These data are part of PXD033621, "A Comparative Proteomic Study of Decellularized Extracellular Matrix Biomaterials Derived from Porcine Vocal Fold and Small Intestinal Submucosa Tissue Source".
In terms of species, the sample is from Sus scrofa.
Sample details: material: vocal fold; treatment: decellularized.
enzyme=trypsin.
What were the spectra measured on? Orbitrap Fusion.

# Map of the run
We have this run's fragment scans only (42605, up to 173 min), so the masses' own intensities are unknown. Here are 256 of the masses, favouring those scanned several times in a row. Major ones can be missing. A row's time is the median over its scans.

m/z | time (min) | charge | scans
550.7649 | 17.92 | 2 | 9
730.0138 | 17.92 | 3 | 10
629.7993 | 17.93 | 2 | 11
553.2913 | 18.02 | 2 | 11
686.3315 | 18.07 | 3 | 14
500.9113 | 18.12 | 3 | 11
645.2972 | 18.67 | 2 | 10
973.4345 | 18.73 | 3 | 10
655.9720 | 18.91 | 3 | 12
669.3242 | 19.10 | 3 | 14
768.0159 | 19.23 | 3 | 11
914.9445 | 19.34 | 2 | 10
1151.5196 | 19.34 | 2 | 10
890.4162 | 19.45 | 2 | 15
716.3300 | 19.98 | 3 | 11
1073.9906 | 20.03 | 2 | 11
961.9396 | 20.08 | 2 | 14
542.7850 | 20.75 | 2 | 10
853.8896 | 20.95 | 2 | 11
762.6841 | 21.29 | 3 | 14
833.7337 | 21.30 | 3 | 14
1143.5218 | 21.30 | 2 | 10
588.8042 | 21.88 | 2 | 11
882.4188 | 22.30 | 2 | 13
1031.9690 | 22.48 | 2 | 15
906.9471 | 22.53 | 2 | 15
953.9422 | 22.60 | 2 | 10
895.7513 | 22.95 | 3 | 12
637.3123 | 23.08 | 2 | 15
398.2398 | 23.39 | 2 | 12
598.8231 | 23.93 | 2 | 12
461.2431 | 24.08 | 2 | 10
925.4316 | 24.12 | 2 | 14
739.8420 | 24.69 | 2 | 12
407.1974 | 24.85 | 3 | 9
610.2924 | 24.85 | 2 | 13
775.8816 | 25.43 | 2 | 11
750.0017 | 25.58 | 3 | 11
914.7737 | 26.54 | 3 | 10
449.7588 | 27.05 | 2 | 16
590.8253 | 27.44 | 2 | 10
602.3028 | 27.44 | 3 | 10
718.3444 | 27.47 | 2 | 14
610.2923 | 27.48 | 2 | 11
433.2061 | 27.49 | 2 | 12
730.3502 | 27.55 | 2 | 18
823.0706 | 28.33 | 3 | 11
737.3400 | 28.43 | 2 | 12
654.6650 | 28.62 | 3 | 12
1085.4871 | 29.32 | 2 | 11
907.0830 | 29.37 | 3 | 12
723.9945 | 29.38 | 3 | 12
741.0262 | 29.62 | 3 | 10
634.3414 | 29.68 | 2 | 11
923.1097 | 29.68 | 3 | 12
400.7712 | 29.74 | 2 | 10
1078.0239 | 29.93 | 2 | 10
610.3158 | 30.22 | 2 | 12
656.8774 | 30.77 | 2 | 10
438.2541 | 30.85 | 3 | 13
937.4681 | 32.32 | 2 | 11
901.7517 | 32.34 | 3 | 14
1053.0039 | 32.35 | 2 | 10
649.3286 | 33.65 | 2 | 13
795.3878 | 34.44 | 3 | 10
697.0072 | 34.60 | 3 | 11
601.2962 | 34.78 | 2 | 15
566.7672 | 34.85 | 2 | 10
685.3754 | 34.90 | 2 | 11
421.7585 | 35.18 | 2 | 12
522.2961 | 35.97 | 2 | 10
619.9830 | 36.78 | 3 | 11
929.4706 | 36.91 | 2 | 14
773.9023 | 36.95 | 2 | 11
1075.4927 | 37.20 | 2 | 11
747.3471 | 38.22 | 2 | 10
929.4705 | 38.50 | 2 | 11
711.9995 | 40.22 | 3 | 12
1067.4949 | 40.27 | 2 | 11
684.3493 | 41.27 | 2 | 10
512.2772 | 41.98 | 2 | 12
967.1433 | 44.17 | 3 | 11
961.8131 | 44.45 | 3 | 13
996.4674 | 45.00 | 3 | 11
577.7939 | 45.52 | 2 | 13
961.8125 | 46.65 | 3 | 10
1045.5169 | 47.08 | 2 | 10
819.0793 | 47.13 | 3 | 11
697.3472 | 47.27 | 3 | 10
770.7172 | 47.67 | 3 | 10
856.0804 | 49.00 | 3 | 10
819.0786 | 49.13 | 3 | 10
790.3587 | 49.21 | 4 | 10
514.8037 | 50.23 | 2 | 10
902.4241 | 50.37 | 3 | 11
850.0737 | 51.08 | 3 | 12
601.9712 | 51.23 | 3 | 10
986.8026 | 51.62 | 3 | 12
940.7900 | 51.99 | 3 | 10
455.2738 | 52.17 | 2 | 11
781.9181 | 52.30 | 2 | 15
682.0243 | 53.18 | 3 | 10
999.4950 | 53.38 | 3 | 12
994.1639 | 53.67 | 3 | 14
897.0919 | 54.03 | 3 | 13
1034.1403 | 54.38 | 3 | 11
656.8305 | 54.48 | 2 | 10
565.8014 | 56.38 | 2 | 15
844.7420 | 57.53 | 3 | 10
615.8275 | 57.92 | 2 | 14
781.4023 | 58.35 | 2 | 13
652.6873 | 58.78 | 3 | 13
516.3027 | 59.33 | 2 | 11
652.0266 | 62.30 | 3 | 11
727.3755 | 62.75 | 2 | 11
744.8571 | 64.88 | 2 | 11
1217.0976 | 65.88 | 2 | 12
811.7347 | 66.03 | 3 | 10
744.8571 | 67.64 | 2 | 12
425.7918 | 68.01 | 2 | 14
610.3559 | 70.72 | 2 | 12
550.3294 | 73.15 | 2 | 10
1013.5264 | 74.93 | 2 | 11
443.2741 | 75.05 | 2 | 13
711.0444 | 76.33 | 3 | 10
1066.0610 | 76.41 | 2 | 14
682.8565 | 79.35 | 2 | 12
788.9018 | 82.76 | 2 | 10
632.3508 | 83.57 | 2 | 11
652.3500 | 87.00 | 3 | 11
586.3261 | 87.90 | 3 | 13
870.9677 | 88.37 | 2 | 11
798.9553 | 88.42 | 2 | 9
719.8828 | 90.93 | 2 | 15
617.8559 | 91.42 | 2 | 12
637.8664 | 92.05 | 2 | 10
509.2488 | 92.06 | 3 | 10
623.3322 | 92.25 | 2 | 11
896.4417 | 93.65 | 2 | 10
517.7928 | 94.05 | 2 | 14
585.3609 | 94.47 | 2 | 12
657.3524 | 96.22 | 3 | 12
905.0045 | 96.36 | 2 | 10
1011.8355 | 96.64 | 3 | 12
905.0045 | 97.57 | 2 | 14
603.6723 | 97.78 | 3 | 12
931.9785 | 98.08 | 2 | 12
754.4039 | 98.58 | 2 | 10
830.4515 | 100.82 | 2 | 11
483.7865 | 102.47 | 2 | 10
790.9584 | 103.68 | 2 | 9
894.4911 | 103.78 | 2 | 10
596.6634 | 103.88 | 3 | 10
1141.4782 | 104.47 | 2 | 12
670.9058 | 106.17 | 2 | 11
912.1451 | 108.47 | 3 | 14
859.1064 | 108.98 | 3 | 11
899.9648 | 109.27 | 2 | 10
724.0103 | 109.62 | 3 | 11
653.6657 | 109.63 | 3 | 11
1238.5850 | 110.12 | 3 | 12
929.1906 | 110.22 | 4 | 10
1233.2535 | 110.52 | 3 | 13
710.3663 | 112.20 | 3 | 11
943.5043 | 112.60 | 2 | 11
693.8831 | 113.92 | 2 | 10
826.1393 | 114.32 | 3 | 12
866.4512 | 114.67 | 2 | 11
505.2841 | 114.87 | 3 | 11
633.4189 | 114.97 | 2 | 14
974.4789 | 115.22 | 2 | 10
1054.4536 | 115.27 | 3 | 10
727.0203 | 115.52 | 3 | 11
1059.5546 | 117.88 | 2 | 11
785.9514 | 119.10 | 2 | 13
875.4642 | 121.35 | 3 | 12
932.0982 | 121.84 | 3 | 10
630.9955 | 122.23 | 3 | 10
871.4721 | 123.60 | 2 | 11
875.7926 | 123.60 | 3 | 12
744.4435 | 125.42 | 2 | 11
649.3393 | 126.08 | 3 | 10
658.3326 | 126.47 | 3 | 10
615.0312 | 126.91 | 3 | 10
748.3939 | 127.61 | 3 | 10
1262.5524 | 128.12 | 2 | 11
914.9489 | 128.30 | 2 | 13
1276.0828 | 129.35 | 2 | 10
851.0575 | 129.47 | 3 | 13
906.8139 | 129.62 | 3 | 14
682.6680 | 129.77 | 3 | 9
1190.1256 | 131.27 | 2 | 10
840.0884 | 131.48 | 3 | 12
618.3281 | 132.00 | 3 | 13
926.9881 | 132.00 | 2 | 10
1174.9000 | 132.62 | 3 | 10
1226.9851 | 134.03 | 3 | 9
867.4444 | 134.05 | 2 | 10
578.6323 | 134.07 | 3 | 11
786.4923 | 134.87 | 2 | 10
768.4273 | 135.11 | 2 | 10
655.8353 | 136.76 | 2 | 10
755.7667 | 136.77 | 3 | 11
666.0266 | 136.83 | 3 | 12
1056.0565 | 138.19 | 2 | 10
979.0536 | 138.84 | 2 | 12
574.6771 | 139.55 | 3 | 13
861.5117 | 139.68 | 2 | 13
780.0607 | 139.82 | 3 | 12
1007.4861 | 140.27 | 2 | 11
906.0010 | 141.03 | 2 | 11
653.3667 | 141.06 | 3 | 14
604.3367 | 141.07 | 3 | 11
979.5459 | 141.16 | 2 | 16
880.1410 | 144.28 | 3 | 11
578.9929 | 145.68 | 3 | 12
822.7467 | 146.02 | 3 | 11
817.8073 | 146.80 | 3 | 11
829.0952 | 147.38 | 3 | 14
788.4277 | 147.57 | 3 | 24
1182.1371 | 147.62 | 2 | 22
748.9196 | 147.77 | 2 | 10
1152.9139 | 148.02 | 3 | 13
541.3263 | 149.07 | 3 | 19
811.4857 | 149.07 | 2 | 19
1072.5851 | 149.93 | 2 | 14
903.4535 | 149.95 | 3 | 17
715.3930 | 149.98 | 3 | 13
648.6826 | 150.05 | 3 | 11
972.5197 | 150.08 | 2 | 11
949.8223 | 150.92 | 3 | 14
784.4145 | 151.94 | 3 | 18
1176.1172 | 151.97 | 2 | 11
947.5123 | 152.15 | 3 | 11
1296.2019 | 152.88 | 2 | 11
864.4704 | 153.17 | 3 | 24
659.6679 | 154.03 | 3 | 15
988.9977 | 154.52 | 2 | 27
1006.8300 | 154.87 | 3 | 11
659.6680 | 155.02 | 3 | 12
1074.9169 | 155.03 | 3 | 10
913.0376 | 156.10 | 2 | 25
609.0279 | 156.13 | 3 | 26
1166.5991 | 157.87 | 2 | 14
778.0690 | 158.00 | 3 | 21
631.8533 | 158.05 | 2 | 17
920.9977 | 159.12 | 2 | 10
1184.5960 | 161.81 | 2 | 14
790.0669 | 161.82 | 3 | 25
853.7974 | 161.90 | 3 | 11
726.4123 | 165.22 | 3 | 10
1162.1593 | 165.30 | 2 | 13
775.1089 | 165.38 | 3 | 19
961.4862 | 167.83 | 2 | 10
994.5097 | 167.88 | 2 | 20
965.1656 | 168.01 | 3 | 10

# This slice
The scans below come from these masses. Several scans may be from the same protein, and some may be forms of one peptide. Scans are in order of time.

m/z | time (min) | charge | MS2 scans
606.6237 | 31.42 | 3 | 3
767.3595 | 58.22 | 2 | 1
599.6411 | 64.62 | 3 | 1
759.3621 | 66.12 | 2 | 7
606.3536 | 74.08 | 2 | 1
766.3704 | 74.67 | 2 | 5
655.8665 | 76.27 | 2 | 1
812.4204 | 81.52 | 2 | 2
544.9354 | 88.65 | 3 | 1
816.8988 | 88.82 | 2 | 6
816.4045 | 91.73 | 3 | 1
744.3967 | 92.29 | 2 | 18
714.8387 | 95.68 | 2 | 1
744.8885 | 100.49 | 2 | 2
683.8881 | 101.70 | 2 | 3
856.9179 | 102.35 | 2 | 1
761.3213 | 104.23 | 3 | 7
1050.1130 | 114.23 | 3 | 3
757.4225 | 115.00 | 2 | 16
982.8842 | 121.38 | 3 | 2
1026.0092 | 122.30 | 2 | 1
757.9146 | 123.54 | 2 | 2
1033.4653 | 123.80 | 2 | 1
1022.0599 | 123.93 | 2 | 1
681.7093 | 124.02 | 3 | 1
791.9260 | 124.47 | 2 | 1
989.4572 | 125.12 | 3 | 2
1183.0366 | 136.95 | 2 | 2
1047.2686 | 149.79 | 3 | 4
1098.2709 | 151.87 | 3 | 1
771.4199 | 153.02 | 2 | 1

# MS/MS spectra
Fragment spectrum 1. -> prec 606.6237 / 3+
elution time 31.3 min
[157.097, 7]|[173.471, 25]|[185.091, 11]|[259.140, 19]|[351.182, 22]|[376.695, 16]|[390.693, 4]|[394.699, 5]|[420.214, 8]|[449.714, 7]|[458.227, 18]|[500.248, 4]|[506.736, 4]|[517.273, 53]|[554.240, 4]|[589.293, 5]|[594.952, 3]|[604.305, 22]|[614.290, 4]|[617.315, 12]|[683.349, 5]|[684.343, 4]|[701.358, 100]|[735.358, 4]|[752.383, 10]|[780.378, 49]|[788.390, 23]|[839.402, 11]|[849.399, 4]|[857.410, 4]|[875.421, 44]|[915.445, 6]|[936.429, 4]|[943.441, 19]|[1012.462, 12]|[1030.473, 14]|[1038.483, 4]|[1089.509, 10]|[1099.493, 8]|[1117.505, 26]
Suggested sequence: AGFRANYYSSPSPGSTR (confidence 99%)
From: a variant or close relative of Scavenger receptor cysteine-rich domain-containing protein DMBT1 (DMBT1, Q4A3R3)
Ion assignments:
- y5, 517.273
- y5^2+, 259.140
- y6, 604.305
- y7, 701.358
- y7^2+, 351.182
- y8, 788.390
- y8^2+, 394.699
- y9, 875.421
- y10, 1038.483
- b6, 617.315
- b7, 780.378
- b7^2+, 390.693
- b8, 943.441
- b9, 1030.473
- b10, 1117.505
- y5-NH3, 500.248
- y7-H2O, 683.349
- y9-H2O, 857.410
- b9-H2O, 1012.462
- b9-H2O^2+, 506.736
- b10-H2O, 1099.493
- a7, 752.383
- a8, 915.445
- a10, 1089.509
- internal SP-CO, 157.097
- internal SP, 185.091

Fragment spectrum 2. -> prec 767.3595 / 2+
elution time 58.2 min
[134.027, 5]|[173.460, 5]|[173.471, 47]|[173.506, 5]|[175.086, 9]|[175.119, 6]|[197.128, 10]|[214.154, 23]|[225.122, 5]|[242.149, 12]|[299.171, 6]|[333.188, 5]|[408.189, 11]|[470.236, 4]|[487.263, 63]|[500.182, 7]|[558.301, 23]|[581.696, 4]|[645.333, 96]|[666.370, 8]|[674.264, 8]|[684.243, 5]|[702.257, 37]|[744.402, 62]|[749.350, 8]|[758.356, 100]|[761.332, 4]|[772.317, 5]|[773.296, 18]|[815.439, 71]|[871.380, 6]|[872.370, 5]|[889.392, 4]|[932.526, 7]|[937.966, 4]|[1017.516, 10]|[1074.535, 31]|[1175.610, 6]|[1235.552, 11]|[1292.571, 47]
Suggested sequence: QLGC(cm)GW(ox)AVSAPGSAR (confidence 90%)
From: Scavenger receptor cysteine-rich domain-containing protein DMBT1 (DMBT1, Q4A3R3)
Ion assignments:
- y1, 175.119
- y3, 333.188
- y5, 487.263
- y6, 558.301
- y7, 645.333
- y8, 744.402
- y9, 815.439
- y10, 1017.516
- y11, 1074.535
- y12, 1235.552
- y13, 1292.571
- b2, 242.149
- b3, 299.171
- b8, 889.392
- y5-NH3, 470.236
- b2-NH3, 225.122
- b5-NH3, 500.182
- b6-NH3, 702.257
- b7-H2O, 772.317
- b7-NH3, 773.296
- b8-H2O, 871.380
- b8-NH3, 872.370
- a2, 214.154
- precursor-H2O^2+, 758.356

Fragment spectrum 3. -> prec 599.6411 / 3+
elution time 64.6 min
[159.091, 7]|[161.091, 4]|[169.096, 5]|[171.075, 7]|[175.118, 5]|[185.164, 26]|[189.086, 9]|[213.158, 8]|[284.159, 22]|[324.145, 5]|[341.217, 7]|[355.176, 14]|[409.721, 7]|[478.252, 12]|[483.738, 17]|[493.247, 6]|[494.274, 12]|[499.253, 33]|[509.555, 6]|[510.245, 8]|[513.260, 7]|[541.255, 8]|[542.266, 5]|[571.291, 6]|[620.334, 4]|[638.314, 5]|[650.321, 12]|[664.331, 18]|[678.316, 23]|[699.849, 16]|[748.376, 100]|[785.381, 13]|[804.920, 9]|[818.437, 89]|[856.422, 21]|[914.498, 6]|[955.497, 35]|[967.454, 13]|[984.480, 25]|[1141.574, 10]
Suggested sequence: STIPAWWHPTTTTAAR (confidence 99%)
From: Scavenger receptor cysteine-rich domain-containing protein DMBT1 (DMBT1, Q4A3R3)
Ion assignments:
- y1, 175.118
- y6, 620.334
- y8, 818.437
- y8^2+, 409.721
- y9, 955.497
- y9^2+, 478.252
- y10, 1141.574
- y10^2+, 571.291
- y11^2+, 664.331
- y12^2+, 699.849
- y13^2+, 748.376
- y13^3+, 499.253
- y14^2+, 804.920
- b2, 189.086
- b2-H2O, 171.075
- b3-H2O, 284.159
- a2, 161.091
- internal PA, 169.096
- internal WH, 324.145
- internal PAW, 355.176
- internal PAWW, 541.255
- internal PAWWH, 678.316
- immonium W, 159.091
Probable co-eluting peptide: LVQAFQFTDK, charge 2, m/z 598.82; its peaks: b2 213.158, b3 341.217, y5 638.314, y6 785.381, y7 856.422, y8 984.480

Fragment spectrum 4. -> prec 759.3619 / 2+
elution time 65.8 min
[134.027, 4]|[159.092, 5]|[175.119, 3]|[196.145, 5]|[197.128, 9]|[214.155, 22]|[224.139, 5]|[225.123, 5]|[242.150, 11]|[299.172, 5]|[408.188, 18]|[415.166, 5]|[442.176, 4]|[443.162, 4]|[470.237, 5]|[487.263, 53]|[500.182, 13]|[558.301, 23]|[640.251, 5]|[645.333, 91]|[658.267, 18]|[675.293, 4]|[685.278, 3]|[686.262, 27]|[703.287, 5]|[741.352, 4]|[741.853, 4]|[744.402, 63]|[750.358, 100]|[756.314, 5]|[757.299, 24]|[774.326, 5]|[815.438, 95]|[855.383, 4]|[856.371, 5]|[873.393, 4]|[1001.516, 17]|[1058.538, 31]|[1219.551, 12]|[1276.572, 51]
Against scan 2, this peptide measures about 16.00 Da lighter. The peaks in common include scan 2's b2, b3, y1, y5, y6, y7, y8 and y9. Moved by the same mass: scan 2's b8 to 873.393, y10 to 1001.516, y11 to 1058.538, y12 to 1219.551, y13 to 1276.572.
Suggested sequence: QLGC(cm)GWAVSAPGSAR (confidence 99%)
From: Scavenger receptor cysteine-rich domain-containing protein DMBT1 (DMBT1, Q4A3R3)
Ion assignments:
- y1, 175.119
- y5, 487.263
- y6, 558.301
- y7, 645.333
- y8, 744.402
- y9, 815.438
- y10, 1001.516
- y11, 1058.538
- y12, 1219.551
- y13, 1276.572
- b2, 242.150
- b3, 299.172
- b6, 703.287
- b7, 774.326
- b8, 873.393
- y5-NH3, 470.237
- b2-H2O, 224.139
- b2-NH3, 225.123
- b4-H2O, 442.176
- b4-NH3, 443.162
- b5-NH3, 500.182
- b6-H2O, 685.278
- b6-NH3, 686.262
- b7-H2O, 756.314
- b7-NH3, 757.299
- b8-H2O, 855.383
- b8-NH3, 856.371
- a2, 214.155
- a6, 675.293
- precursor-H2O^2+, 750.358
- immonium W, 159.092

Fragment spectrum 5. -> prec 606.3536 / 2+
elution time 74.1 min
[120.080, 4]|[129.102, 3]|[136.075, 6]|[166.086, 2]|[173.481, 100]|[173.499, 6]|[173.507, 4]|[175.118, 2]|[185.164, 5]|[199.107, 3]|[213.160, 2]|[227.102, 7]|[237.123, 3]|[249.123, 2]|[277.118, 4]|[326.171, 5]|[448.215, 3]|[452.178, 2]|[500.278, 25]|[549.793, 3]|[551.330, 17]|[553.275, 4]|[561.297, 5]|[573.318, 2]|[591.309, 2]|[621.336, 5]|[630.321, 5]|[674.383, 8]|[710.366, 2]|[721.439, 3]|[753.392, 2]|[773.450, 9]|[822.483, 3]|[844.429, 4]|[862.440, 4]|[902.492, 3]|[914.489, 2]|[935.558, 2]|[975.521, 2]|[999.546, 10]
Suggested sequence: LVPEVLLSGER (confidence 99%)
From: Integrin alpha-7 (A0A480F2Z2)
Ion assignments:
- y1, 175.118
- y4, 448.215
- y5, 561.297
- y6, 674.383
- y7, 773.450
- y8, 902.492
- y9, 999.546
- y9^2+, 500.278
- b2, 213.160
- a2, 185.164
- internal VPE, 326.171

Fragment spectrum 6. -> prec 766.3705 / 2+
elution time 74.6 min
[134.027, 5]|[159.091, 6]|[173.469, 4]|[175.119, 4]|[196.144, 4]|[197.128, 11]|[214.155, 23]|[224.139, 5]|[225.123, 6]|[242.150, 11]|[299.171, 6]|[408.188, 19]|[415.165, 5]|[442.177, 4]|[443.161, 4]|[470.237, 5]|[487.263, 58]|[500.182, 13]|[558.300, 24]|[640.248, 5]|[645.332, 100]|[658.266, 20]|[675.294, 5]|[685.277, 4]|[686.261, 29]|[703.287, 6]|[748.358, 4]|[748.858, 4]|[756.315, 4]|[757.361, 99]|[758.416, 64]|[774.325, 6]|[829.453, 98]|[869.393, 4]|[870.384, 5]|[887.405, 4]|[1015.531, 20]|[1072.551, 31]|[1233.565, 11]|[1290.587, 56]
Suggested sequence: QLGC(cm)GWAISAPGSAR (confidence 99%)
From: a variant or close relative of Scavenger receptor cysteine-rich domain-containing protein DMBT1 (DMBT1, Q4A3R3)
Ion assignments:
- y1, 175.119
- y5, 487.263
- y6, 558.300
- y7, 645.332
- y8, 758.416
- y9, 829.453
- y10, 1015.531
- y11, 1072.551
- y12, 1233.565
- y13, 1290.587
- b2, 242.150
- b3, 299.171
- b6, 703.287
- b7, 774.325
- b8, 887.405
- y5-NH3, 470.237
- b2-H2O, 224.139
- b2-NH3, 225.123
- b4-H2O, 442.177
- b4-NH3, 443.161
- b5-NH3, 500.182
- b6-H2O, 685.277
- b6-NH3, 686.261
- b7-H2O, 756.315
- b8-H2O, 869.393
- b8-NH3, 870.384
- a2, 214.155
- a6, 675.294
- precursor-H2O^2+, 757.361
- immonium W, 159.091

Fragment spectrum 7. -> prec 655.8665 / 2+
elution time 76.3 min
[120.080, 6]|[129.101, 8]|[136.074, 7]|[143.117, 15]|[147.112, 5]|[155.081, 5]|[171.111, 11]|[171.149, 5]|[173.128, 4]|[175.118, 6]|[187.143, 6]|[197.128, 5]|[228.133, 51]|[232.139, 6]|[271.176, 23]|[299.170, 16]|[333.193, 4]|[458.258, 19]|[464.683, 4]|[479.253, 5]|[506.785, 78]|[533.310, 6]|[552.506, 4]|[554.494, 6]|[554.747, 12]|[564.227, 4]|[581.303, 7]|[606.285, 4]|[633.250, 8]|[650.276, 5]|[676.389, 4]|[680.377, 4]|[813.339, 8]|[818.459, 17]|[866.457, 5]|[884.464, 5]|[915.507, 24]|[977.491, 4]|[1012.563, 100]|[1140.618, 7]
Suggested sequence: VAGAPPPQIFWK (confidence 99%)
From: Palladin (A0A8D1TUU9)
Ion assignments:
- y1, 147.112
- y2, 333.193
- y6, 818.459
- y7, 915.507
- y7^2+, 458.258
- y8, 1012.563
- y8^2+, 506.785
- y10, 1140.618
- b2, 171.111
- b3, 228.133
- b4, 299.170
- y1-H2O, 129.101
- a2, 143.117
- a4, 271.176
- internal PPPQI, 533.310
- internal PPPQIF, 680.377
- immonium F, 120.080

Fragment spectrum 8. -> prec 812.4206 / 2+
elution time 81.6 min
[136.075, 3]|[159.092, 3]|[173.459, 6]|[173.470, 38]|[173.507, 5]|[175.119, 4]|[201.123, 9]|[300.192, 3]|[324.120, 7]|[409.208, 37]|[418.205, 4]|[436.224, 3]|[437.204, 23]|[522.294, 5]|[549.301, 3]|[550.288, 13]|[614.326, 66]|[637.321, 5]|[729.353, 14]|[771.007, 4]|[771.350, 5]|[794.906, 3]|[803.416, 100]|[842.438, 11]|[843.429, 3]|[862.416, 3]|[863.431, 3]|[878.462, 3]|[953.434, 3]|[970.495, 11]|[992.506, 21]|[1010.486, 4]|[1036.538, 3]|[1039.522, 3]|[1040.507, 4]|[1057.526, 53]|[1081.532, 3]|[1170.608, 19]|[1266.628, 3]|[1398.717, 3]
Suggested sequence: QPDIISQLDPVNER (confidence 99%)
From: ATP-dependent RNA helicase A (DHX9, A0A8D1SV51)
Ion assignments:
- y1, 175.119
- y3, 418.205
- y5, 614.326
- y6, 729.353
- y7, 842.438
- y8, 970.495
- y9, 1057.526
- y10, 1170.608
- y12, 1398.717
- y9-H2O, 1039.522
- y9-NH3, 1040.507
- b3-NH3, 324.120
- b4-H2O, 436.224
- b4-NH3, 437.204
- b5-H2O, 549.301
- b5-NH3, 550.288
- b6-NH3, 637.321
- b8-NH3, 878.462
- b9-H2O, 992.506
- precursor-H2O^2+, 803.416
- internal IS, 201.123

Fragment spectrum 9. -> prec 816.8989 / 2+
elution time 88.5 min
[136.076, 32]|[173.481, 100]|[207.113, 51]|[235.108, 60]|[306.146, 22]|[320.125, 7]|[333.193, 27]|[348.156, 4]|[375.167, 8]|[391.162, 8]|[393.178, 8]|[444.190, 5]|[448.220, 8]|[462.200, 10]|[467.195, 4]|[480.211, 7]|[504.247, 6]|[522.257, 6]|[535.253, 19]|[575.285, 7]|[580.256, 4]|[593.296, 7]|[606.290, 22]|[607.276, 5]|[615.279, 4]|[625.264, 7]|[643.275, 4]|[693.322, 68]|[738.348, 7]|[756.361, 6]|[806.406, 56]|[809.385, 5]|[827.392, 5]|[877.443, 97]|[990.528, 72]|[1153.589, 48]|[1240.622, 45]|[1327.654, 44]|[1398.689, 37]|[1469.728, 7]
Suggested sequence: YAASSYLALSASDWK (confidence 99%)
From: Ig lambda chain C region (P01846)
Ion assignments:
- y2, 333.193
- y3, 448.220
- y4, 535.253
- y5, 606.290
- y6, 693.322
- y7, 806.406
- y8, 877.443
- y9, 990.528
- y10, 1153.589
- y11, 1240.622
- y12, 1327.654
- y13, 1398.689
- y14, 1469.728
- b2, 235.108
- b3, 306.146
- b4, 393.178
- b5, 480.211
- b6, 643.275
- b7, 756.361
- b8, 827.392
- b4-H2O, 375.167
- b5-H2O, 462.200
- b6-H2O, 625.264
- b7-H2O, 738.348
- b8-H2O, 809.385
- a2, 207.113
- a6, 615.279
- immonium Y, 136.076

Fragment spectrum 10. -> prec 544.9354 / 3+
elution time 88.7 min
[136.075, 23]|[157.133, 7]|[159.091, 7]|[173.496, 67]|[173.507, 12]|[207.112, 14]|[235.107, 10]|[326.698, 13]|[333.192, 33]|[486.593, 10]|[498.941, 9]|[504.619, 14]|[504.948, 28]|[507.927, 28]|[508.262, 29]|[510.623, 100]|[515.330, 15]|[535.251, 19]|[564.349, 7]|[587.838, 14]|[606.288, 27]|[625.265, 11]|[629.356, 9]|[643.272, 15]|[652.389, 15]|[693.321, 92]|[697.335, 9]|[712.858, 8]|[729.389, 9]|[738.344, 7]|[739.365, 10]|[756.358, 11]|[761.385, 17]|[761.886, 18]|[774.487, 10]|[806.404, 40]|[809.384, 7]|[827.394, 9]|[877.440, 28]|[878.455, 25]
The same neutral mass as scan 9, at another charge and at about the same time. Recurring here: scan 9's b7, b8, y2, y4, y5, y6, y7 and y8.
Suggested sequence: YAASSYLALSASDWK (confidence 99%)
From: Ig lambda chain C region (P01846)
Ion assignments:
- y2, 333.192
- y4, 535.251
- y5, 606.288
- y6, 693.321
- y7, 806.404
- y8, 877.440
- b2, 235.107
- b6, 643.272
- b7, 756.358
- b8, 827.394
- b6-H2O, 625.265
- b7-H2O, 738.344
- b8-H2O, 809.384
- a2, 207.112
- immonium Y, 136.075
- immonium W, 159.091

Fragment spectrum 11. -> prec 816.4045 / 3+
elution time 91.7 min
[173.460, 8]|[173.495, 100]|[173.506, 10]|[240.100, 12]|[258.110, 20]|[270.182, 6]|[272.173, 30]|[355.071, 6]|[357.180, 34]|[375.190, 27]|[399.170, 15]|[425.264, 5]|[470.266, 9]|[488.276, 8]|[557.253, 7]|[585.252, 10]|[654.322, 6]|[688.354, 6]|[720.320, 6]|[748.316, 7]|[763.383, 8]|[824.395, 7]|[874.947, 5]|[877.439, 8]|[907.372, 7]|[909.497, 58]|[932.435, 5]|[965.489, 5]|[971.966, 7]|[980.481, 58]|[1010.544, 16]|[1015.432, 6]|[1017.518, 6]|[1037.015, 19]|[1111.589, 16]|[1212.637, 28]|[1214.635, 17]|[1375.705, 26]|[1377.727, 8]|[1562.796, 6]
Suggested sequence: SSTVIPDWWYTTTPSQTAHIR (confidence 90%)
From: Scavenger receptor cysteine-rich domain-containing protein DMBT1 (DMBT1, Q4A3R3)
Ion assignments:
- y3, 425.264
- y8, 909.497
- y9, 1010.544
- y10, 1111.589
- y11, 1212.637
- y12, 1375.705
- y12^2+, 688.354
- y16^2+, 980.481
- y17^2+, 1037.015
- b4, 375.190
- b5, 488.276
- y16-NH3^2+, 971.966
- b3-H2O, 258.110
- b4-H2O, 357.180
- b5-H2O, 470.266
- internal PDW, 399.170
- internal PDWW, 585.252
- internal PDWWY, 748.316

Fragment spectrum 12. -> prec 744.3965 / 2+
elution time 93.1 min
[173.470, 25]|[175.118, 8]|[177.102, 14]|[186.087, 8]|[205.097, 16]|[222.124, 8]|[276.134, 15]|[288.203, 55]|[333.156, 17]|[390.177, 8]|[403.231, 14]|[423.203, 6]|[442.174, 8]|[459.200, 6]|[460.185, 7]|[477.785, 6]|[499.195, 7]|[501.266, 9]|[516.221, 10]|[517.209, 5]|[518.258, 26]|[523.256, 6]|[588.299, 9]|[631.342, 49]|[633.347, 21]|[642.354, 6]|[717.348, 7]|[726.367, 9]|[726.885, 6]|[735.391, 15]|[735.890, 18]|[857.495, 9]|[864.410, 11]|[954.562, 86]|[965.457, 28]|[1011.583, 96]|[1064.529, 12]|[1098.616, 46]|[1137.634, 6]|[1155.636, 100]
Suggested sequence: FGQGSGPILLDDLR (confidence 99%)
From: Scavenger receptor cysteine-rich domain-containing protein DMBT1 (DMBT1, Q4A3R3)
Ion assignments:
- y1, 175.118
- y2, 288.203
- y3, 403.231
- y4, 518.258
- y5, 631.342
- y8, 954.562
- y8^2+, 477.785
- y9, 1011.583
- y10, 1098.616
- y11, 1155.636
- y12^2+, 642.354
- b2, 205.097
- b3, 333.156
- b4, 390.177
- y11-H2O, 1137.634
- y12-H2O^2+, 633.347
- b5-H2O, 459.200
- b5-NH3, 460.185
- b6-H2O, 516.221
- b6-NH3, 517.209
- a2, 177.102
- precursor-H2O^2+, 735.391
- precursor-NH3^2+, 735.890
- internal GQ, 186.087

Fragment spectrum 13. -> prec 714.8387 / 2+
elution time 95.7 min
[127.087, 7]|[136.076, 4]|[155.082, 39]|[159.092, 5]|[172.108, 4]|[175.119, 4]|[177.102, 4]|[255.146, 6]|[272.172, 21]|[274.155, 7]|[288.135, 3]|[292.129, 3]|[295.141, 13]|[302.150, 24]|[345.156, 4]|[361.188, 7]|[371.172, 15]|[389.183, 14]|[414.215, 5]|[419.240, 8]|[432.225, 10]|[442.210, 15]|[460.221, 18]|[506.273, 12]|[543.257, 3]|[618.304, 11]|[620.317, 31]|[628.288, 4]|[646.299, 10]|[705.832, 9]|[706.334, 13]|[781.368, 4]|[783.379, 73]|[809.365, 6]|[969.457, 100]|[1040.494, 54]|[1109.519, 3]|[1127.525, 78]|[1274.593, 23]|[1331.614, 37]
Suggested sequence: PGFSAWYNSFPR (confidence 99%)
From: Scavenger receptor cysteine-rich domain-containing protein DMBT1 (DMBT1, Q4A3R3)
Ion assignments:
- y1, 175.119
- y2, 272.172
- y3, 419.240
- y4, 506.273
- y5, 620.317
- y6, 783.379
- y7, 969.457
- y8, 1040.494
- y9, 1127.525
- y10, 1274.593
- y11, 1331.614
- b2, 155.082
- b3, 302.150
- b4, 389.183
- b5, 460.221
- b6, 646.299
- b7, 809.365
- y2-NH3, 255.146
- y9-H2O, 1109.519
- b4-H2O, 371.172
- b5-H2O, 442.210
- b6-H2O, 628.288
- a2, 127.087
- a3, 274.155
- a4, 361.188
- a5, 432.225
- a6, 618.304
- a7, 781.368
- precursor-H2O^2+, 705.832
- precursor-NH3^2+, 706.334
- internal GFS, 292.129
- internal SAW, 345.156
- immonium Y, 136.076
- immonium W, 159.092

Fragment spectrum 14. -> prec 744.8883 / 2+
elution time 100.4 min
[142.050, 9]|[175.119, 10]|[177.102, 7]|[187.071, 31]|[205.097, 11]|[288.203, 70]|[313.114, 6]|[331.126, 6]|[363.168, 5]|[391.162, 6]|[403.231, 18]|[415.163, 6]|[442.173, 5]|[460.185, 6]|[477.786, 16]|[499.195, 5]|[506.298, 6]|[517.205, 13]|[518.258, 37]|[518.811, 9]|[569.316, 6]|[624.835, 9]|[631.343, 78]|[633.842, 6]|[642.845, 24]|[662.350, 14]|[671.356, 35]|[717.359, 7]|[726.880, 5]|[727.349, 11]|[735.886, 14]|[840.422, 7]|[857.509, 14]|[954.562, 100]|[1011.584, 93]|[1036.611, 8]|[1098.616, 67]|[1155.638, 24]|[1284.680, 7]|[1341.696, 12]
Compared with scan 12, this peptide measures about 0.98 Da heavier. Recurring here: that scan's y3, y4, y5, y8, y8^2+, y9, y10 and y11. Shifted by that mass, divided by the ion's charge: that scan's b4 to 391.162, y12^2+ to 642.845.
Suggested sequence: FGQ(deam)GSGPILLDDLR (confidence 99%)
From: Scavenger receptor cysteine-rich domain-containing protein DMBT1 (DMBT1, Q4A3R3)
Ion assignments:
- y1, 175.119
- y2, 288.203
- y3, 403.231
- y4, 518.258
- y5, 631.343
- y7, 857.509
- y8, 954.562
- y8^2+, 477.786
- y9, 1011.584
- y9^2+, 506.298
- y10, 1098.616
- y11, 1155.638
- y12, 1284.680
- y12^2+, 642.845
- y13, 1341.696
- y13^2+, 671.356
- b2, 205.097
- b4, 391.162
- y11-H2O^2+, 569.316
- y12-H2O^2+, 633.842
- y13-H2O^2+, 662.350
- b5-H2O, 460.185
- b6-H2O, 517.205
- b8-H2O, 727.349
- b9-H2O, 840.422
- a2, 177.102
- a4, 363.168
- precursor-H2O^2+, 735.886
- internal GQ(deam), 187.071
- internal GQ(deam)GS, 331.126

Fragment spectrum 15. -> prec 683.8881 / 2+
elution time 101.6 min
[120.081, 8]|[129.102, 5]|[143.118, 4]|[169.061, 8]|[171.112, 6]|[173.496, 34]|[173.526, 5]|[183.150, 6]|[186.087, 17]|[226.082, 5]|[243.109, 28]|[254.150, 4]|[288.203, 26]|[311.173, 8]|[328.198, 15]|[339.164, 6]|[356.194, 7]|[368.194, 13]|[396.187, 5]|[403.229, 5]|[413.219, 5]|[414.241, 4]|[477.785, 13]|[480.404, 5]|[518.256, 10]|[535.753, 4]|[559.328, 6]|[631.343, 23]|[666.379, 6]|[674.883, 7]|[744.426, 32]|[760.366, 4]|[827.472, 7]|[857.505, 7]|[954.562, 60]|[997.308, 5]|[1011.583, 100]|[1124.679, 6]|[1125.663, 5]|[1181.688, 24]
Suggested sequence: GQGLGPILLDDLR (confidence 99%)
From: Scavenger receptor cysteine-rich domain-containing protein DMBT1 (DMBT1, Q4A3R3)
Ion assignments:
- y2, 288.203
- y3, 403.229
- y4, 518.256
- y5, 631.343
- y6, 744.426
- y7, 857.505
- y8, 954.562
- y8^2+, 477.785
- y9, 1011.583
- y11, 1181.688
- b2, 186.087
- b3, 243.109
- b4, 356.194
- b5, 413.219
- b2-NH3, 169.061
- b3-NH3, 226.082
- b4-NH3, 339.164
- b5-NH3, 396.187
- a4, 328.198
- precursor-H2O^2+, 674.883
- internal GL-CO, 143.118
- internal GL, 171.112

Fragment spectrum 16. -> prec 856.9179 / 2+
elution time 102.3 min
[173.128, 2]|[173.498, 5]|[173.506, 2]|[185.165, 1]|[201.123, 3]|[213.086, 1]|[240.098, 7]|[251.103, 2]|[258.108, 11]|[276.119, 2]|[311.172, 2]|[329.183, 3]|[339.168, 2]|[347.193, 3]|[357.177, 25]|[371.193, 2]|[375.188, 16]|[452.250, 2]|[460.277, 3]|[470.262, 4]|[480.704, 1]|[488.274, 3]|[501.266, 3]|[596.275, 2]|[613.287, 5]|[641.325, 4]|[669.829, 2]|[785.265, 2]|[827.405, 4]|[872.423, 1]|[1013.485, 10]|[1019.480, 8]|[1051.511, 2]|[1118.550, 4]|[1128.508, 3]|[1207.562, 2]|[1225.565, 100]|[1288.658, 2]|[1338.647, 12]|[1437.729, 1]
Suggested sequence: SSTVIPDWWYTTTR (confidence 99%)
From: Scavenger receptor cysteine-rich domain-containing protein DMBT1 (DMBT1, Q4A3R3)
Ion assignments:
- y5, 641.325
- y6, 827.405
- y7, 1013.485
- y8, 1128.508
- y9, 1225.565
- y9^2+, 613.287
- y10, 1338.647
- y10^2+, 669.829
- y11, 1437.729
- b3, 276.119
- b4, 375.188
- b5, 488.274
- y9-H2O, 1207.562
- b3-H2O, 258.108
- b4-H2O, 357.177
- b5-H2O, 470.262
- a4, 347.193
- a5, 460.277
- internal TV-CO, 173.128
- internal TV, 201.123
- internal PD, 213.086

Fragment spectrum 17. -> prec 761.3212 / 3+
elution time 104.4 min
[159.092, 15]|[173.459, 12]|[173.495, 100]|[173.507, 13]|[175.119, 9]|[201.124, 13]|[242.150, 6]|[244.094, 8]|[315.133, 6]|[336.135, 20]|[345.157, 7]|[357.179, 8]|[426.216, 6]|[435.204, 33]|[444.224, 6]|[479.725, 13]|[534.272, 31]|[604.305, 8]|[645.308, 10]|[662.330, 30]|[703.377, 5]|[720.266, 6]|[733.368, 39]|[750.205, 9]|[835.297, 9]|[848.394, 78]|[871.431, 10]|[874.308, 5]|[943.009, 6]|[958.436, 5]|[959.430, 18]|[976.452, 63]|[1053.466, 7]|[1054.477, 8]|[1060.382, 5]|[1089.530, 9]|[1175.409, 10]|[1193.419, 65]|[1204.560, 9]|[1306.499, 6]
Suggested sequence: WGTVC(cm)DDGWDIQDAQVVC(cm)R (confidence 98%)
From: Scavenger receptor cysteine-rich domain-containing protein DMBT1 (DMBT1, Q4A3R3)
Ion assignments:
- y1, 175.119
- y2, 336.135
- y3, 435.204
- y4, 534.272
- y5, 662.330
- y6, 733.368
- y7, 848.394
- y8, 976.452
- y9, 1089.530
- y10, 1204.560
- b3, 345.157
- b4, 444.224
- b6, 720.266
- b7, 835.297
- b10, 1193.419
- b11, 1306.499
- y5-NH3, 645.308
- y8-H2O, 958.436
- y8-NH3, 959.430
- y8-H2O^2+, 479.725
- b4-H2O, 426.216
- b8-H2O, 874.308
- b9-H2O, 1060.382
- b10-H2O, 1175.409
- internal TV, 201.124
- internal IQ, 242.150
- internal QD, 244.094
- internal QDA, 315.133
- internal DIQ, 357.179
- immonium W, 159.092

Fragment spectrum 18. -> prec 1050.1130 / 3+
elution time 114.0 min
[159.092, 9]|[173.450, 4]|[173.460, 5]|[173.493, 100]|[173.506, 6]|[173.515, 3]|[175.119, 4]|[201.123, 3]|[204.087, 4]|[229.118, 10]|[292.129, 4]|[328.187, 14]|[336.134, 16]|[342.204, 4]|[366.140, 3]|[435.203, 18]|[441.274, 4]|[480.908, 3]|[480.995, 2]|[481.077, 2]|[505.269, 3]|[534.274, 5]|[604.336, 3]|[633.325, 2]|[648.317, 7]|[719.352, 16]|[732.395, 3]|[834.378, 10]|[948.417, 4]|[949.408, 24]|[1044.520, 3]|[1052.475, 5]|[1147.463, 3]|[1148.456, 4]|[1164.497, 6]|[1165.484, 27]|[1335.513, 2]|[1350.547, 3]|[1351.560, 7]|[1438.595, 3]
Suggested sequence: VEVLYQGSWGTVC(cm)DDSWDTN(deam)DANVVC(cm)R (confidence 98%)
From: Scavenger receptor cysteine-rich domain-containing protein DMBT1 (DMBT1, Q4A3R3)
Ion assignments:
- y1, 175.119
- y2, 336.134
- y3, 435.203
- y4, 534.274
- y5, 648.317
- y6, 719.352
- y7, 834.378
- y8, 949.408
- y10, 1165.484
- y11, 1351.560
- y12, 1438.595
- b2, 229.118
- b3, 328.187
- b4, 441.274
- b5, 604.336
- b6, 732.395
- y10-H2O, 1147.463
- y10-NH3, 1148.456
- b9-H2O, 1044.520
- a2, 201.123
- internal YQ, 292.129
- internal EVL, 342.204
- internal EVLY, 505.269
- immonium W, 159.092

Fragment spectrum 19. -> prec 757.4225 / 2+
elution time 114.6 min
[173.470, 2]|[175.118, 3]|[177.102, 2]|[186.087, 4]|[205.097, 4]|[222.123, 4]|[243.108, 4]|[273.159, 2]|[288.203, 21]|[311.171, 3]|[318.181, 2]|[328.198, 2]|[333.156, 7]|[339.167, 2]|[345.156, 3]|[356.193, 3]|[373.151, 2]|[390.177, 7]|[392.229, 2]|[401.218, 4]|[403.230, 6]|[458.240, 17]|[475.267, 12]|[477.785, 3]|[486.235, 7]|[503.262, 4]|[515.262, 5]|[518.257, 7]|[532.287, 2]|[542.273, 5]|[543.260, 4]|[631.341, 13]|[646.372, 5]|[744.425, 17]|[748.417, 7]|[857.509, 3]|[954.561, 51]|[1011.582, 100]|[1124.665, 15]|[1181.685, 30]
Against scan 15, the neutral mass is about 147.07 Da heavier. Shared peaks include that scan's y4, y5, y6, y7, y8, y8^2+, y9 and y11. Shifted by that mass: that scan's b2 to 333.156 (b3 here), b3 to 390.177 (b4 here), b4 to 503.262 (b5 here).
Suggested sequence: FGQGLGPILLDDLR (confidence 99%)
From: Scavenger receptor cysteine-rich domain-containing protein DMBT1 (DMBT1, Q4A3R3)
Ion assignments:
- y1, 175.118
- y2, 288.203
- y3, 403.230
- y4, 518.257
- y5, 631.341
- y6, 744.425
- y7, 857.509
- y8, 954.561
- y8^2+, 477.785
- y9, 1011.582
- y10, 1124.665
- y11, 1181.685
- b2, 205.097
- b3, 333.156
- b4, 390.177
- b5, 503.262
- y12-H2O^2+, 646.372
- b4-NH3, 373.151
- b5-NH3, 486.235
- b6-H2O, 542.273
- b6-NH3, 543.260
- a2, 177.102
- a5, 475.267
- precursor-H2O^2+, 748.417
- internal GQ, 186.087
- internal GQG, 243.108
- internal GQGL, 356.193

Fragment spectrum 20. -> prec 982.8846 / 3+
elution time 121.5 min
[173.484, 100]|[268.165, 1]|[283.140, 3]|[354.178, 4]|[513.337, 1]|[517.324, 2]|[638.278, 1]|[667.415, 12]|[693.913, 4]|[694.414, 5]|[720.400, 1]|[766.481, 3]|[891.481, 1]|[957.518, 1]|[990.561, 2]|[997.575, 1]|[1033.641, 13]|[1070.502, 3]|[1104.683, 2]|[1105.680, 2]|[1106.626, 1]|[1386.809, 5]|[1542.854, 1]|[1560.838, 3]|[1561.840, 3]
Suggested sequence: GPPPSGIATLVSGIAGGGAPGQAPGIVPGPGLVK (confidence 60%)
From: Dynactin subunit 1 (A0A480VTU5), if the peptide is right
Ion assignments:
- y5, 513.337
- y7, 667.415
- y8, 766.481
- y11, 1033.641
- y11^2+, 517.324
- y12, 1104.683
- y15, 1386.809
- y15^2+, 693.913
- b11, 990.561
- b19, 1560.838
- internal PGI, 268.165
- internal PGQ, 283.140
- internal APGQ, 354.178
- y15^2+ iso1, 694.414
- y12 iso1, 1105.680
- b19 iso1, 1561.840

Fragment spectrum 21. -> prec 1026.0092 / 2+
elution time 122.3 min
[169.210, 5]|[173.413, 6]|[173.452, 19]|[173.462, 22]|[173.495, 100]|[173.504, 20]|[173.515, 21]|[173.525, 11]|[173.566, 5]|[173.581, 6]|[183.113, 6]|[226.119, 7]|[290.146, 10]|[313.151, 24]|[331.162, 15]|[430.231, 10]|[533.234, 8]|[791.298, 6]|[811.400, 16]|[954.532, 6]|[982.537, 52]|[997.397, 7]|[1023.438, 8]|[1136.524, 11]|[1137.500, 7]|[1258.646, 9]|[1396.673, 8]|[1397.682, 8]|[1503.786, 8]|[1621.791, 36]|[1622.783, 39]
Suggested sequence: TTQVPQFILDDFIQN(deam)DR (confidence 90%); alternatively TTQVPQFILDDFIQ(deam)NDR (confidence 10%)
Too few site-determining ions to place the modification firmly.
From: ATP-dependent RNA helicase A (DHX9, A0A8D1SV51)
Ion assignments under the best match:
- y2, 290.146
- y4, 533.234
- y8, 1023.438
- y9, 1136.524
- y11, 1396.673
- y13, 1621.791
- y13^2+, 811.400
- b3, 331.162
- b4, 430.231
- b11, 1258.646
- b3-H2O, 313.151
- y11 iso1, 1397.682
- y13 iso1, 1622.783

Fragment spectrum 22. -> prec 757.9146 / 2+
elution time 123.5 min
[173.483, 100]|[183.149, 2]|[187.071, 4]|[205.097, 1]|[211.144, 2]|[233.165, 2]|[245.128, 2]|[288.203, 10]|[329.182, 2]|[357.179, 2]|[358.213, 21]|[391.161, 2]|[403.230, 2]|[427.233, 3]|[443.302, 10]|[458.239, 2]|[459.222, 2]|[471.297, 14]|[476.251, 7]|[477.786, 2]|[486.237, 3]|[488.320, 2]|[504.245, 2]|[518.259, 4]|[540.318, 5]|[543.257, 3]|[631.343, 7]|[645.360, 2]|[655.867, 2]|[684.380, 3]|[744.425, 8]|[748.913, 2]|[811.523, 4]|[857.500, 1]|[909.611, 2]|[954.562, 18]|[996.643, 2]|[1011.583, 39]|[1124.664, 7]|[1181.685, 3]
Compared with scan 19, the neutral mass is about 0.98 Da heavier. Recurring here: scan 19's y5, y6, y7, y8, y8^2+, y9, y10 and y11. Moved by the same mass: scan 19's b4 to 391.161, b5 to 504.245.
Suggested sequence: FGQ(deam)GLGPILLDDLR (confidence 99%)
From: Scavenger receptor cysteine-rich domain-containing protein DMBT1 (DMBT1, Q4A3R3)
Ion assignments:
- y2, 288.203
- y3, 403.230
- y4, 518.259
- y5, 631.343
- y6, 744.425
- y7, 857.500
- y8, 954.562
- y8^2+, 477.786
- y9, 1011.583
- y10, 1124.664
- y11, 1181.685
- y12^2+, 655.867
- y13^2+, 684.380
- b2, 205.097
- b4, 391.161
- b5, 504.245
- b5-H2O, 486.237
- b6-H2O, 543.257
- a5, 476.251
- precursor-H2O^2+, 748.913
- internal GQ(deam)GL, 357.179

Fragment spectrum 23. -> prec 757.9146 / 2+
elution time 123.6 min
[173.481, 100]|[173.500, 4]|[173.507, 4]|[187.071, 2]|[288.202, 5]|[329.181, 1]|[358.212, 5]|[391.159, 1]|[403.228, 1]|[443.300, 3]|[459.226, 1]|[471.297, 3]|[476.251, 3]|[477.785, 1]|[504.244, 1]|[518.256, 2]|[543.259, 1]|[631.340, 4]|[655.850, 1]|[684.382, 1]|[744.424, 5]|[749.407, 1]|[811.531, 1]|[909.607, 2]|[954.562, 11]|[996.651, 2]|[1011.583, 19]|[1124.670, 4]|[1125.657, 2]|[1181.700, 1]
Same precursor as scan 22 and at about the same time. Recurring here: scan 22's y5, y6, y8, y8^2+, y9, y10, y11 and y13^2+.
Suggested sequence: FGQ(deam)GLGPILLDDLR (confidence 95%)
From: Scavenger receptor cysteine-rich domain-containing protein DMBT1 (DMBT1, Q4A3R3)
Ion assignments:
- y2, 288.202
- y3, 403.228
- y4, 518.256
- y5, 631.340
- y6, 744.424
- y8, 954.562
- y8^2+, 477.785
- y9, 1011.583
- y10, 1124.670
- y11, 1181.700
- y13^2+, 684.382
- b4, 391.159
- b5, 504.244
- b6-H2O, 543.259
- a5, 476.251
- precursor-NH3^2+, 749.407

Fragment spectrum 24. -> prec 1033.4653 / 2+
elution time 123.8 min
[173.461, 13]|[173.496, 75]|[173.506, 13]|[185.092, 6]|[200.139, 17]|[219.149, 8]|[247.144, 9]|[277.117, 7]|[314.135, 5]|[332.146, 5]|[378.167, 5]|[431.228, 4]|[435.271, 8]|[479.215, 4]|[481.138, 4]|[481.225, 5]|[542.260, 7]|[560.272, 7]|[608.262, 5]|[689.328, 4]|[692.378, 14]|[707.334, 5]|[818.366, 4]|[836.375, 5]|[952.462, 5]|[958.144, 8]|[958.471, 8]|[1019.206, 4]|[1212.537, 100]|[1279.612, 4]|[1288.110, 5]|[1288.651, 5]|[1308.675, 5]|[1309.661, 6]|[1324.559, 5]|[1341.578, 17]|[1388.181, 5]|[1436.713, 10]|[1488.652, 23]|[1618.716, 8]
Suggested sequence: FVTTEFEPC(cm)FDAADFIR (confidence 90%)
From: Glycine amidinotransferase, mitochondrial (GATM, P50441)
Ion assignments:
- y3, 435.271
- y6, 692.378
- y10, 1212.537
- y11, 1341.578
- y12, 1488.652
- b2, 247.144
- y11-NH3, 1324.559
- b4-H2O, 431.228
- b5-H2O, 560.272
- b6-H2O, 707.334
- b7-H2O, 836.375
- a2, 219.149
- internal EF, 277.117
- internal TTE-H2O, 314.135
- internal TTE, 332.146
- internal TEF, 378.167
- internal TTEF, 479.215

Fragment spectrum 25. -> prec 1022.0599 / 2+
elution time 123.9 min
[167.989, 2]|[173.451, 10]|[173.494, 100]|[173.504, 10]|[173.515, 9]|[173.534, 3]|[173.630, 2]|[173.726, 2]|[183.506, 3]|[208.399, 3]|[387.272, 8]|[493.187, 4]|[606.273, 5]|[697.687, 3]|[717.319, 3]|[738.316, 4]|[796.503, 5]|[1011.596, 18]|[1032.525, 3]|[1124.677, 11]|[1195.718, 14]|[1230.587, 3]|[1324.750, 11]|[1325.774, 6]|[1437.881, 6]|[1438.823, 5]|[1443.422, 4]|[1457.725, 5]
Suggested sequence: FESEILEAISQNPVVIVR (confidence 90%)
From: ATP-dependent RNA helicase A (DHX9, A0A8D1SV51)
Ion assignments:
- y3, 387.272
- y7, 796.503
- y9, 1011.596
- y10, 1124.677
- y11, 1195.718
- y12, 1324.750
- b4, 493.187
- b5, 606.273
- b9, 1032.525
- b11-NH3, 1230.587

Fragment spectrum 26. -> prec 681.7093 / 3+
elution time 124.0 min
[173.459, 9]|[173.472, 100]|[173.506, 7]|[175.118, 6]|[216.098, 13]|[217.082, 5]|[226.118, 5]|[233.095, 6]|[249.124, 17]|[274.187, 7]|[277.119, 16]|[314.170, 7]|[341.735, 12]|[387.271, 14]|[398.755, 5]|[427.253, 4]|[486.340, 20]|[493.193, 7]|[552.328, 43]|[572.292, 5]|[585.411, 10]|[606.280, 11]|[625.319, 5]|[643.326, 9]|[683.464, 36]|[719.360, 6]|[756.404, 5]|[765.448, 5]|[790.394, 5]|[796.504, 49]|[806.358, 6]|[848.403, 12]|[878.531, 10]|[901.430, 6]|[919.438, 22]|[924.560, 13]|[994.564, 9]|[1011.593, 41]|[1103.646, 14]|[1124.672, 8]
Same neutral mass as scan 25, at another charge and at about the same time. Recurring here: scan 25's b4, b5, y3, y7, y9 and y10.
Suggested sequence: FESEILEAISQNPVVIVR (confidence 99%)
From: ATP-dependent RNA helicase A (DHX9, A0A8D1SV51)
Ion assignments:
- y1, 175.118
- y2, 274.187
- y3, 387.271
- y4, 486.340
- y5, 585.411
- y6^2+, 341.735
- y7, 796.504
- y7^2+, 398.755
- y8, 924.560
- y9, 1011.593
- y10, 1124.672
- b2, 277.119
- b4, 493.193
- b5, 606.280
- b6, 719.360
- b7, 848.403
- b8, 919.438
- y9-NH3, 994.564
- b8-H2O, 901.430
- a2, 249.124
- internal SQ, 216.098
- internal ES, 217.082
- internal LEA, 314.170
- internal ILEA, 427.253

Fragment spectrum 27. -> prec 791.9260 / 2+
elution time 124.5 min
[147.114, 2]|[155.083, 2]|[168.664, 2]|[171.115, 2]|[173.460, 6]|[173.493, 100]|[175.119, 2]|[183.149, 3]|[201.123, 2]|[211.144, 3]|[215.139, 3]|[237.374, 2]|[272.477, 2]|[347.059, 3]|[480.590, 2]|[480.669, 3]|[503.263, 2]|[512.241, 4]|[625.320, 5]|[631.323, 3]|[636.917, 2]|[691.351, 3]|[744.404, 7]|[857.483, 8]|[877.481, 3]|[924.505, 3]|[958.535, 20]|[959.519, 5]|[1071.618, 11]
Suggested sequence: ADDPLLTLLQEAQR (confidence 99%)
From: m7GpppX diphosphatase (DCPS, Q8MIZ3)
Ion assignments:
- y1, 175.119
- y4, 503.263
- y5, 631.323
- y6, 744.404
- y7, 857.483
- y8, 958.535
- y9, 1071.618
- b5, 512.241
- b6, 625.320

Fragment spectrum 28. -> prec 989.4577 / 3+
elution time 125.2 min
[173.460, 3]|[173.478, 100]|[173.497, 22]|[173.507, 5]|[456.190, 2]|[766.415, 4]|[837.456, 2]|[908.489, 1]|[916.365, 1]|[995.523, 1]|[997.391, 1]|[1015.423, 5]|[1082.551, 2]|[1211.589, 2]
Suggested sequence: SPVDESGDEVPWGDVSVESSAAPFFEVK (confidence 90%)
From: Palladin (A0A8D1TUU9)
Ion assignments:
- y6, 766.415
- y7, 837.456
- y8, 908.489
- y9, 995.523
- y10, 1082.551
- y11, 1211.589
- b9, 916.365
- b10, 1015.423

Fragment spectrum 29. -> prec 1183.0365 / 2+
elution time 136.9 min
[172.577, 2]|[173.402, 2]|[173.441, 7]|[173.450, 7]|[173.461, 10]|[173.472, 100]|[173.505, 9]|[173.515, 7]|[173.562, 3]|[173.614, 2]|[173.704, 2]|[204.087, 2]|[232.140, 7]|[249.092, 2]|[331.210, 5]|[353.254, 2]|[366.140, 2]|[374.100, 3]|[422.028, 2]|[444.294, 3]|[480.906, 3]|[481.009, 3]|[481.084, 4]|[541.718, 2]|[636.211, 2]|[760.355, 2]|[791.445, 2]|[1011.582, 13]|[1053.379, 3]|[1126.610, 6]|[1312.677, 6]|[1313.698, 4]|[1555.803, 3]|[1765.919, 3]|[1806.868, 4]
Suggested sequence: DC(cm)PVSSYNEWDPLEEVIVGR (confidence 90%)
From: Glycine amidinotransferase, mitochondrial (GATM, P50441)
Ion assignments:
- y2, 232.140
- y3, 331.210
- y4, 444.294
- y9, 1011.582
- y10, 1126.610
- y11, 1312.677
- b3, 374.100
- b9, 1053.379

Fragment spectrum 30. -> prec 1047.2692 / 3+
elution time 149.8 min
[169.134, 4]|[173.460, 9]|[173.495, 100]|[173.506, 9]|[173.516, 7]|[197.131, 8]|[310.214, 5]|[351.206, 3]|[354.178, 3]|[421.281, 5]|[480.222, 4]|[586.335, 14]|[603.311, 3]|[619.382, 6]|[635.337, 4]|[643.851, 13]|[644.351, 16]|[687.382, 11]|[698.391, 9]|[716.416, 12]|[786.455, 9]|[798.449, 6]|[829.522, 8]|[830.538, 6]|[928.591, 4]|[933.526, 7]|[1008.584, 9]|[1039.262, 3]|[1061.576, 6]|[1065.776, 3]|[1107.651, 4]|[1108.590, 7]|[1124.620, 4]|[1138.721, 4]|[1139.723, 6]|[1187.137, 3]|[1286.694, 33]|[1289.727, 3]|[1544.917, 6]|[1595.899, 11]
Suggested sequence: FSSAPLIPLPTPPIIPVLPQQFVTPTNVR (confidence 90%)
From: Epithelial splicing regulatory protein 1 (ESRP1, A0A4X1U0G9)
Ion assignments:
- y5, 586.335
- y6, 687.382
- y7, 786.455
- y8, 933.526
- y9, 1061.576
- y11, 1286.694
- y11^2+, 643.851
- y14, 1595.899
- y14^2+, 798.449
- y18^2+, 1008.584
- y20^2+, 1107.651
- b6, 603.311
- b11, 1124.620
- b15, 1544.917
- y11-NH3^2+, 635.337
- b7-H2O, 698.391
- internal IPV, 310.214
- internal PQQ, 354.178
- internal PLIP, 421.281
- internal PTPPII, 619.382
- y11^2+ iso1, 644.351

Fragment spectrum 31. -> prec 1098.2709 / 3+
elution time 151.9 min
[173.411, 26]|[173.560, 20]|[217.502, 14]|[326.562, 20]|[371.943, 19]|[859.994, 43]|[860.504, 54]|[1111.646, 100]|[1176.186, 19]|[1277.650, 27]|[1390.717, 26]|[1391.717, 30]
Suggested sequence: SGPGPAPAALLC(cm)ALLPSPPAAATVPTTVSALGLPR (confidence 60%)
From: Palladin (A0A8D1TUU9), if the peptide is right
Ion assignments:
- y11, 1111.646
- y18^2+, 859.994
- b14, 1277.650
- b15, 1390.717
- b15 iso1, 1391.717

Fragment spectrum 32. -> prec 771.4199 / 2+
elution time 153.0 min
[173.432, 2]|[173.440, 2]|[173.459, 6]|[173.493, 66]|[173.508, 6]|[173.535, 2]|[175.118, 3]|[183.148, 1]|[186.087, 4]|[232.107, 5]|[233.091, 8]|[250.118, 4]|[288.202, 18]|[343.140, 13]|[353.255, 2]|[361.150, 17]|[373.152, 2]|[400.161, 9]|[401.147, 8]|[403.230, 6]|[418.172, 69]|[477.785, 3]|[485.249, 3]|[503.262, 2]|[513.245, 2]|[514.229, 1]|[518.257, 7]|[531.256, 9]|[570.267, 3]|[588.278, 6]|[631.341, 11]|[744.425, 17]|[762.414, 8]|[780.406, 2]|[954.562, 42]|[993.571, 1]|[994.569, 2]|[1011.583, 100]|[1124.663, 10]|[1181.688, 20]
Suggested sequence: (fo)-FGQGLGPILLDDLR (confidence 40%)
From: Scavenger receptor cysteine-rich domain-containing protein DMBT1 (DMBT1, Q4A3R3), if the peptide is right
Ion assignments:
- y1, 175.118
- y2, 288.202
- y3, 403.230
- y4, 518.257
- y5, 631.341
- y6, 744.425
- y8, 954.562
- y8^2+, 477.785
- y9, 1011.583
- y10, 1124.663
- y11, 1181.688
- b2, 233.091
- b3, 361.150
- b4, 418.172
- b5, 531.256
- b6, 588.278
- y9-H2O, 993.571
- b3-H2O, 343.140
- b4-H2O, 400.161
- b4-NH3, 401.147
- b5-H2O, 513.245
- b5-NH3, 514.229
- b6-H2O, 570.267
- b8-H2O, 780.406
- a5, 503.262
- precursor-H2O^2+, 762.414
- internal GQ, 186.087

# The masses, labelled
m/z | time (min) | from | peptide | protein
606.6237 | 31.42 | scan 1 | AGFRANYYSSPSPGSTR | a variant or close relative of DMBT1
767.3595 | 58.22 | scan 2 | QLGC(cm)GW(ox)AVSAPGSAR | DMBT1
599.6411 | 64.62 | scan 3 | STIPAWWHPTTTTAAR | DMBT1
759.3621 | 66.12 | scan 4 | QLGC(cm)GWAVSAPGSAR | DMBT1
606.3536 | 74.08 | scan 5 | LVPEVLLSGER | Integrin alpha-7 (A0A480F2Z2)
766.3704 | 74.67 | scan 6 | QLGC(cm)GWAISAPGSAR | a variant or close relative of DMBT1
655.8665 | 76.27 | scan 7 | VAGAPPPQIFWK | Palladin (A0A8D1TUU9)
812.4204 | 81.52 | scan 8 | QPDIISQLDPVNER | DHX9
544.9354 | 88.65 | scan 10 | YAASSYLALSASDWK | Ig lambda chain C region (P01846)
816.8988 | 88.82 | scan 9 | YAASSYLALSASDWK | Ig lambda chain C region (P01846)
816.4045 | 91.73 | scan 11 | SSTVIPDWWYTTTPSQTAHIR | DMBT1
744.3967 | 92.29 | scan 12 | FGQGSGPILLDDLR | DMBT1
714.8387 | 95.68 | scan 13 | PGFSAWYNSFPR | DMBT1
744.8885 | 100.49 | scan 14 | FGQ(deam)GSGPILLDDLR | DMBT1
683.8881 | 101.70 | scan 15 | GQGLGPILLDDLR | DMBT1
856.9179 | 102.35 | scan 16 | SSTVIPDWWYTTTR | DMBT1
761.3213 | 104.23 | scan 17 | WGTVC(cm)DDGWDIQDAQVVC(cm)R | DMBT1
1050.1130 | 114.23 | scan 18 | VEVLYQGSWGTVC(cm)DDSWDTN(deam)DANVVC(cm)R | DMBT1
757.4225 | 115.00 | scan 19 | FGQGLGPILLDDLR | DMBT1
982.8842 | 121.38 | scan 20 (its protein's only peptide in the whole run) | GPPPSGIATLVSGIAGGGAPGQAPGIVPGPGLVK (uncertain) | Dynactin subunit 1 (A0A480VTU5), if the peptide is right (rests on one peptide)
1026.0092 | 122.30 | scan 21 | TTQVPQFILDDFIQN(deam)DR (site uncertain) | DHX9
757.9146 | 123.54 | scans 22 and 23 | FGQ(deam)GLGPILLDDLR | DMBT1
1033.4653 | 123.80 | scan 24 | FVTTEFEPC(cm)FDAADFIR | GATM
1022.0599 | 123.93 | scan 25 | FESEILEAISQNPVVIVR | DHX9
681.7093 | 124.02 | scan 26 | FESEILEAISQNPVVIVR | DHX9
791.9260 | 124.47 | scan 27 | ADDPLLTLLQEAQR | DCPS
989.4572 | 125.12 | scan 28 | SPVDESGDEVPWGDVSVESSAAPFFEVK | Palladin (A0A8D1TUU9)
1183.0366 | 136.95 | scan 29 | DC(cm)PVSSYNEWDPLEEVIVGR | GATM
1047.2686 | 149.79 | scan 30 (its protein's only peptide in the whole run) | FSSAPLIPLPTPPIIPVLPQQFVTPTNVR | ESRP1 (rests on one peptide)
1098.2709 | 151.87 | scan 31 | SGPGPAPAALLC(cm)ALLPSPPAAATVPTTVSALGLPR (uncertain) | Palladin (A0A8D1TUU9), if the peptide is right
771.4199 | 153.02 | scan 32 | (fo)-FGQGLGPILLDDLR (only a guess) | DMBT1, if the peptide is right

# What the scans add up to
- Scans 1, 2, 3, 4, 6, 11, 12, 13, 14, 15, 16, 17, 18, 19, 22 and 23: 12 peptides of Scavenger receptor cysteine-rich domain-containing protein DMBT1 (DMBT1, Q4A3R3) or of its close relatives. Scan 32 may belong here too.
- Scans 7 and 28: 2 peptides of Palladin (A0A8D1TUU9). These scans cover residues 949-976 and 1227-1238 of its 1353 residues. Scan 31 may belong here too.
- Scans 8, 21, 25 and 26: 3 peptides of ATP-dependent RNA helicase A (DHX9, A0A8D1SV51). These scans cover residues 389-406, 414-430 and 1113-1126 of its 1408 residues.
- Scans 24 and 29: 2 peptides of Glycine amidinotransferase, mitochondrial (GATM, P50441). These scans cover residues 63-82 and 244-260 of its 423 residues.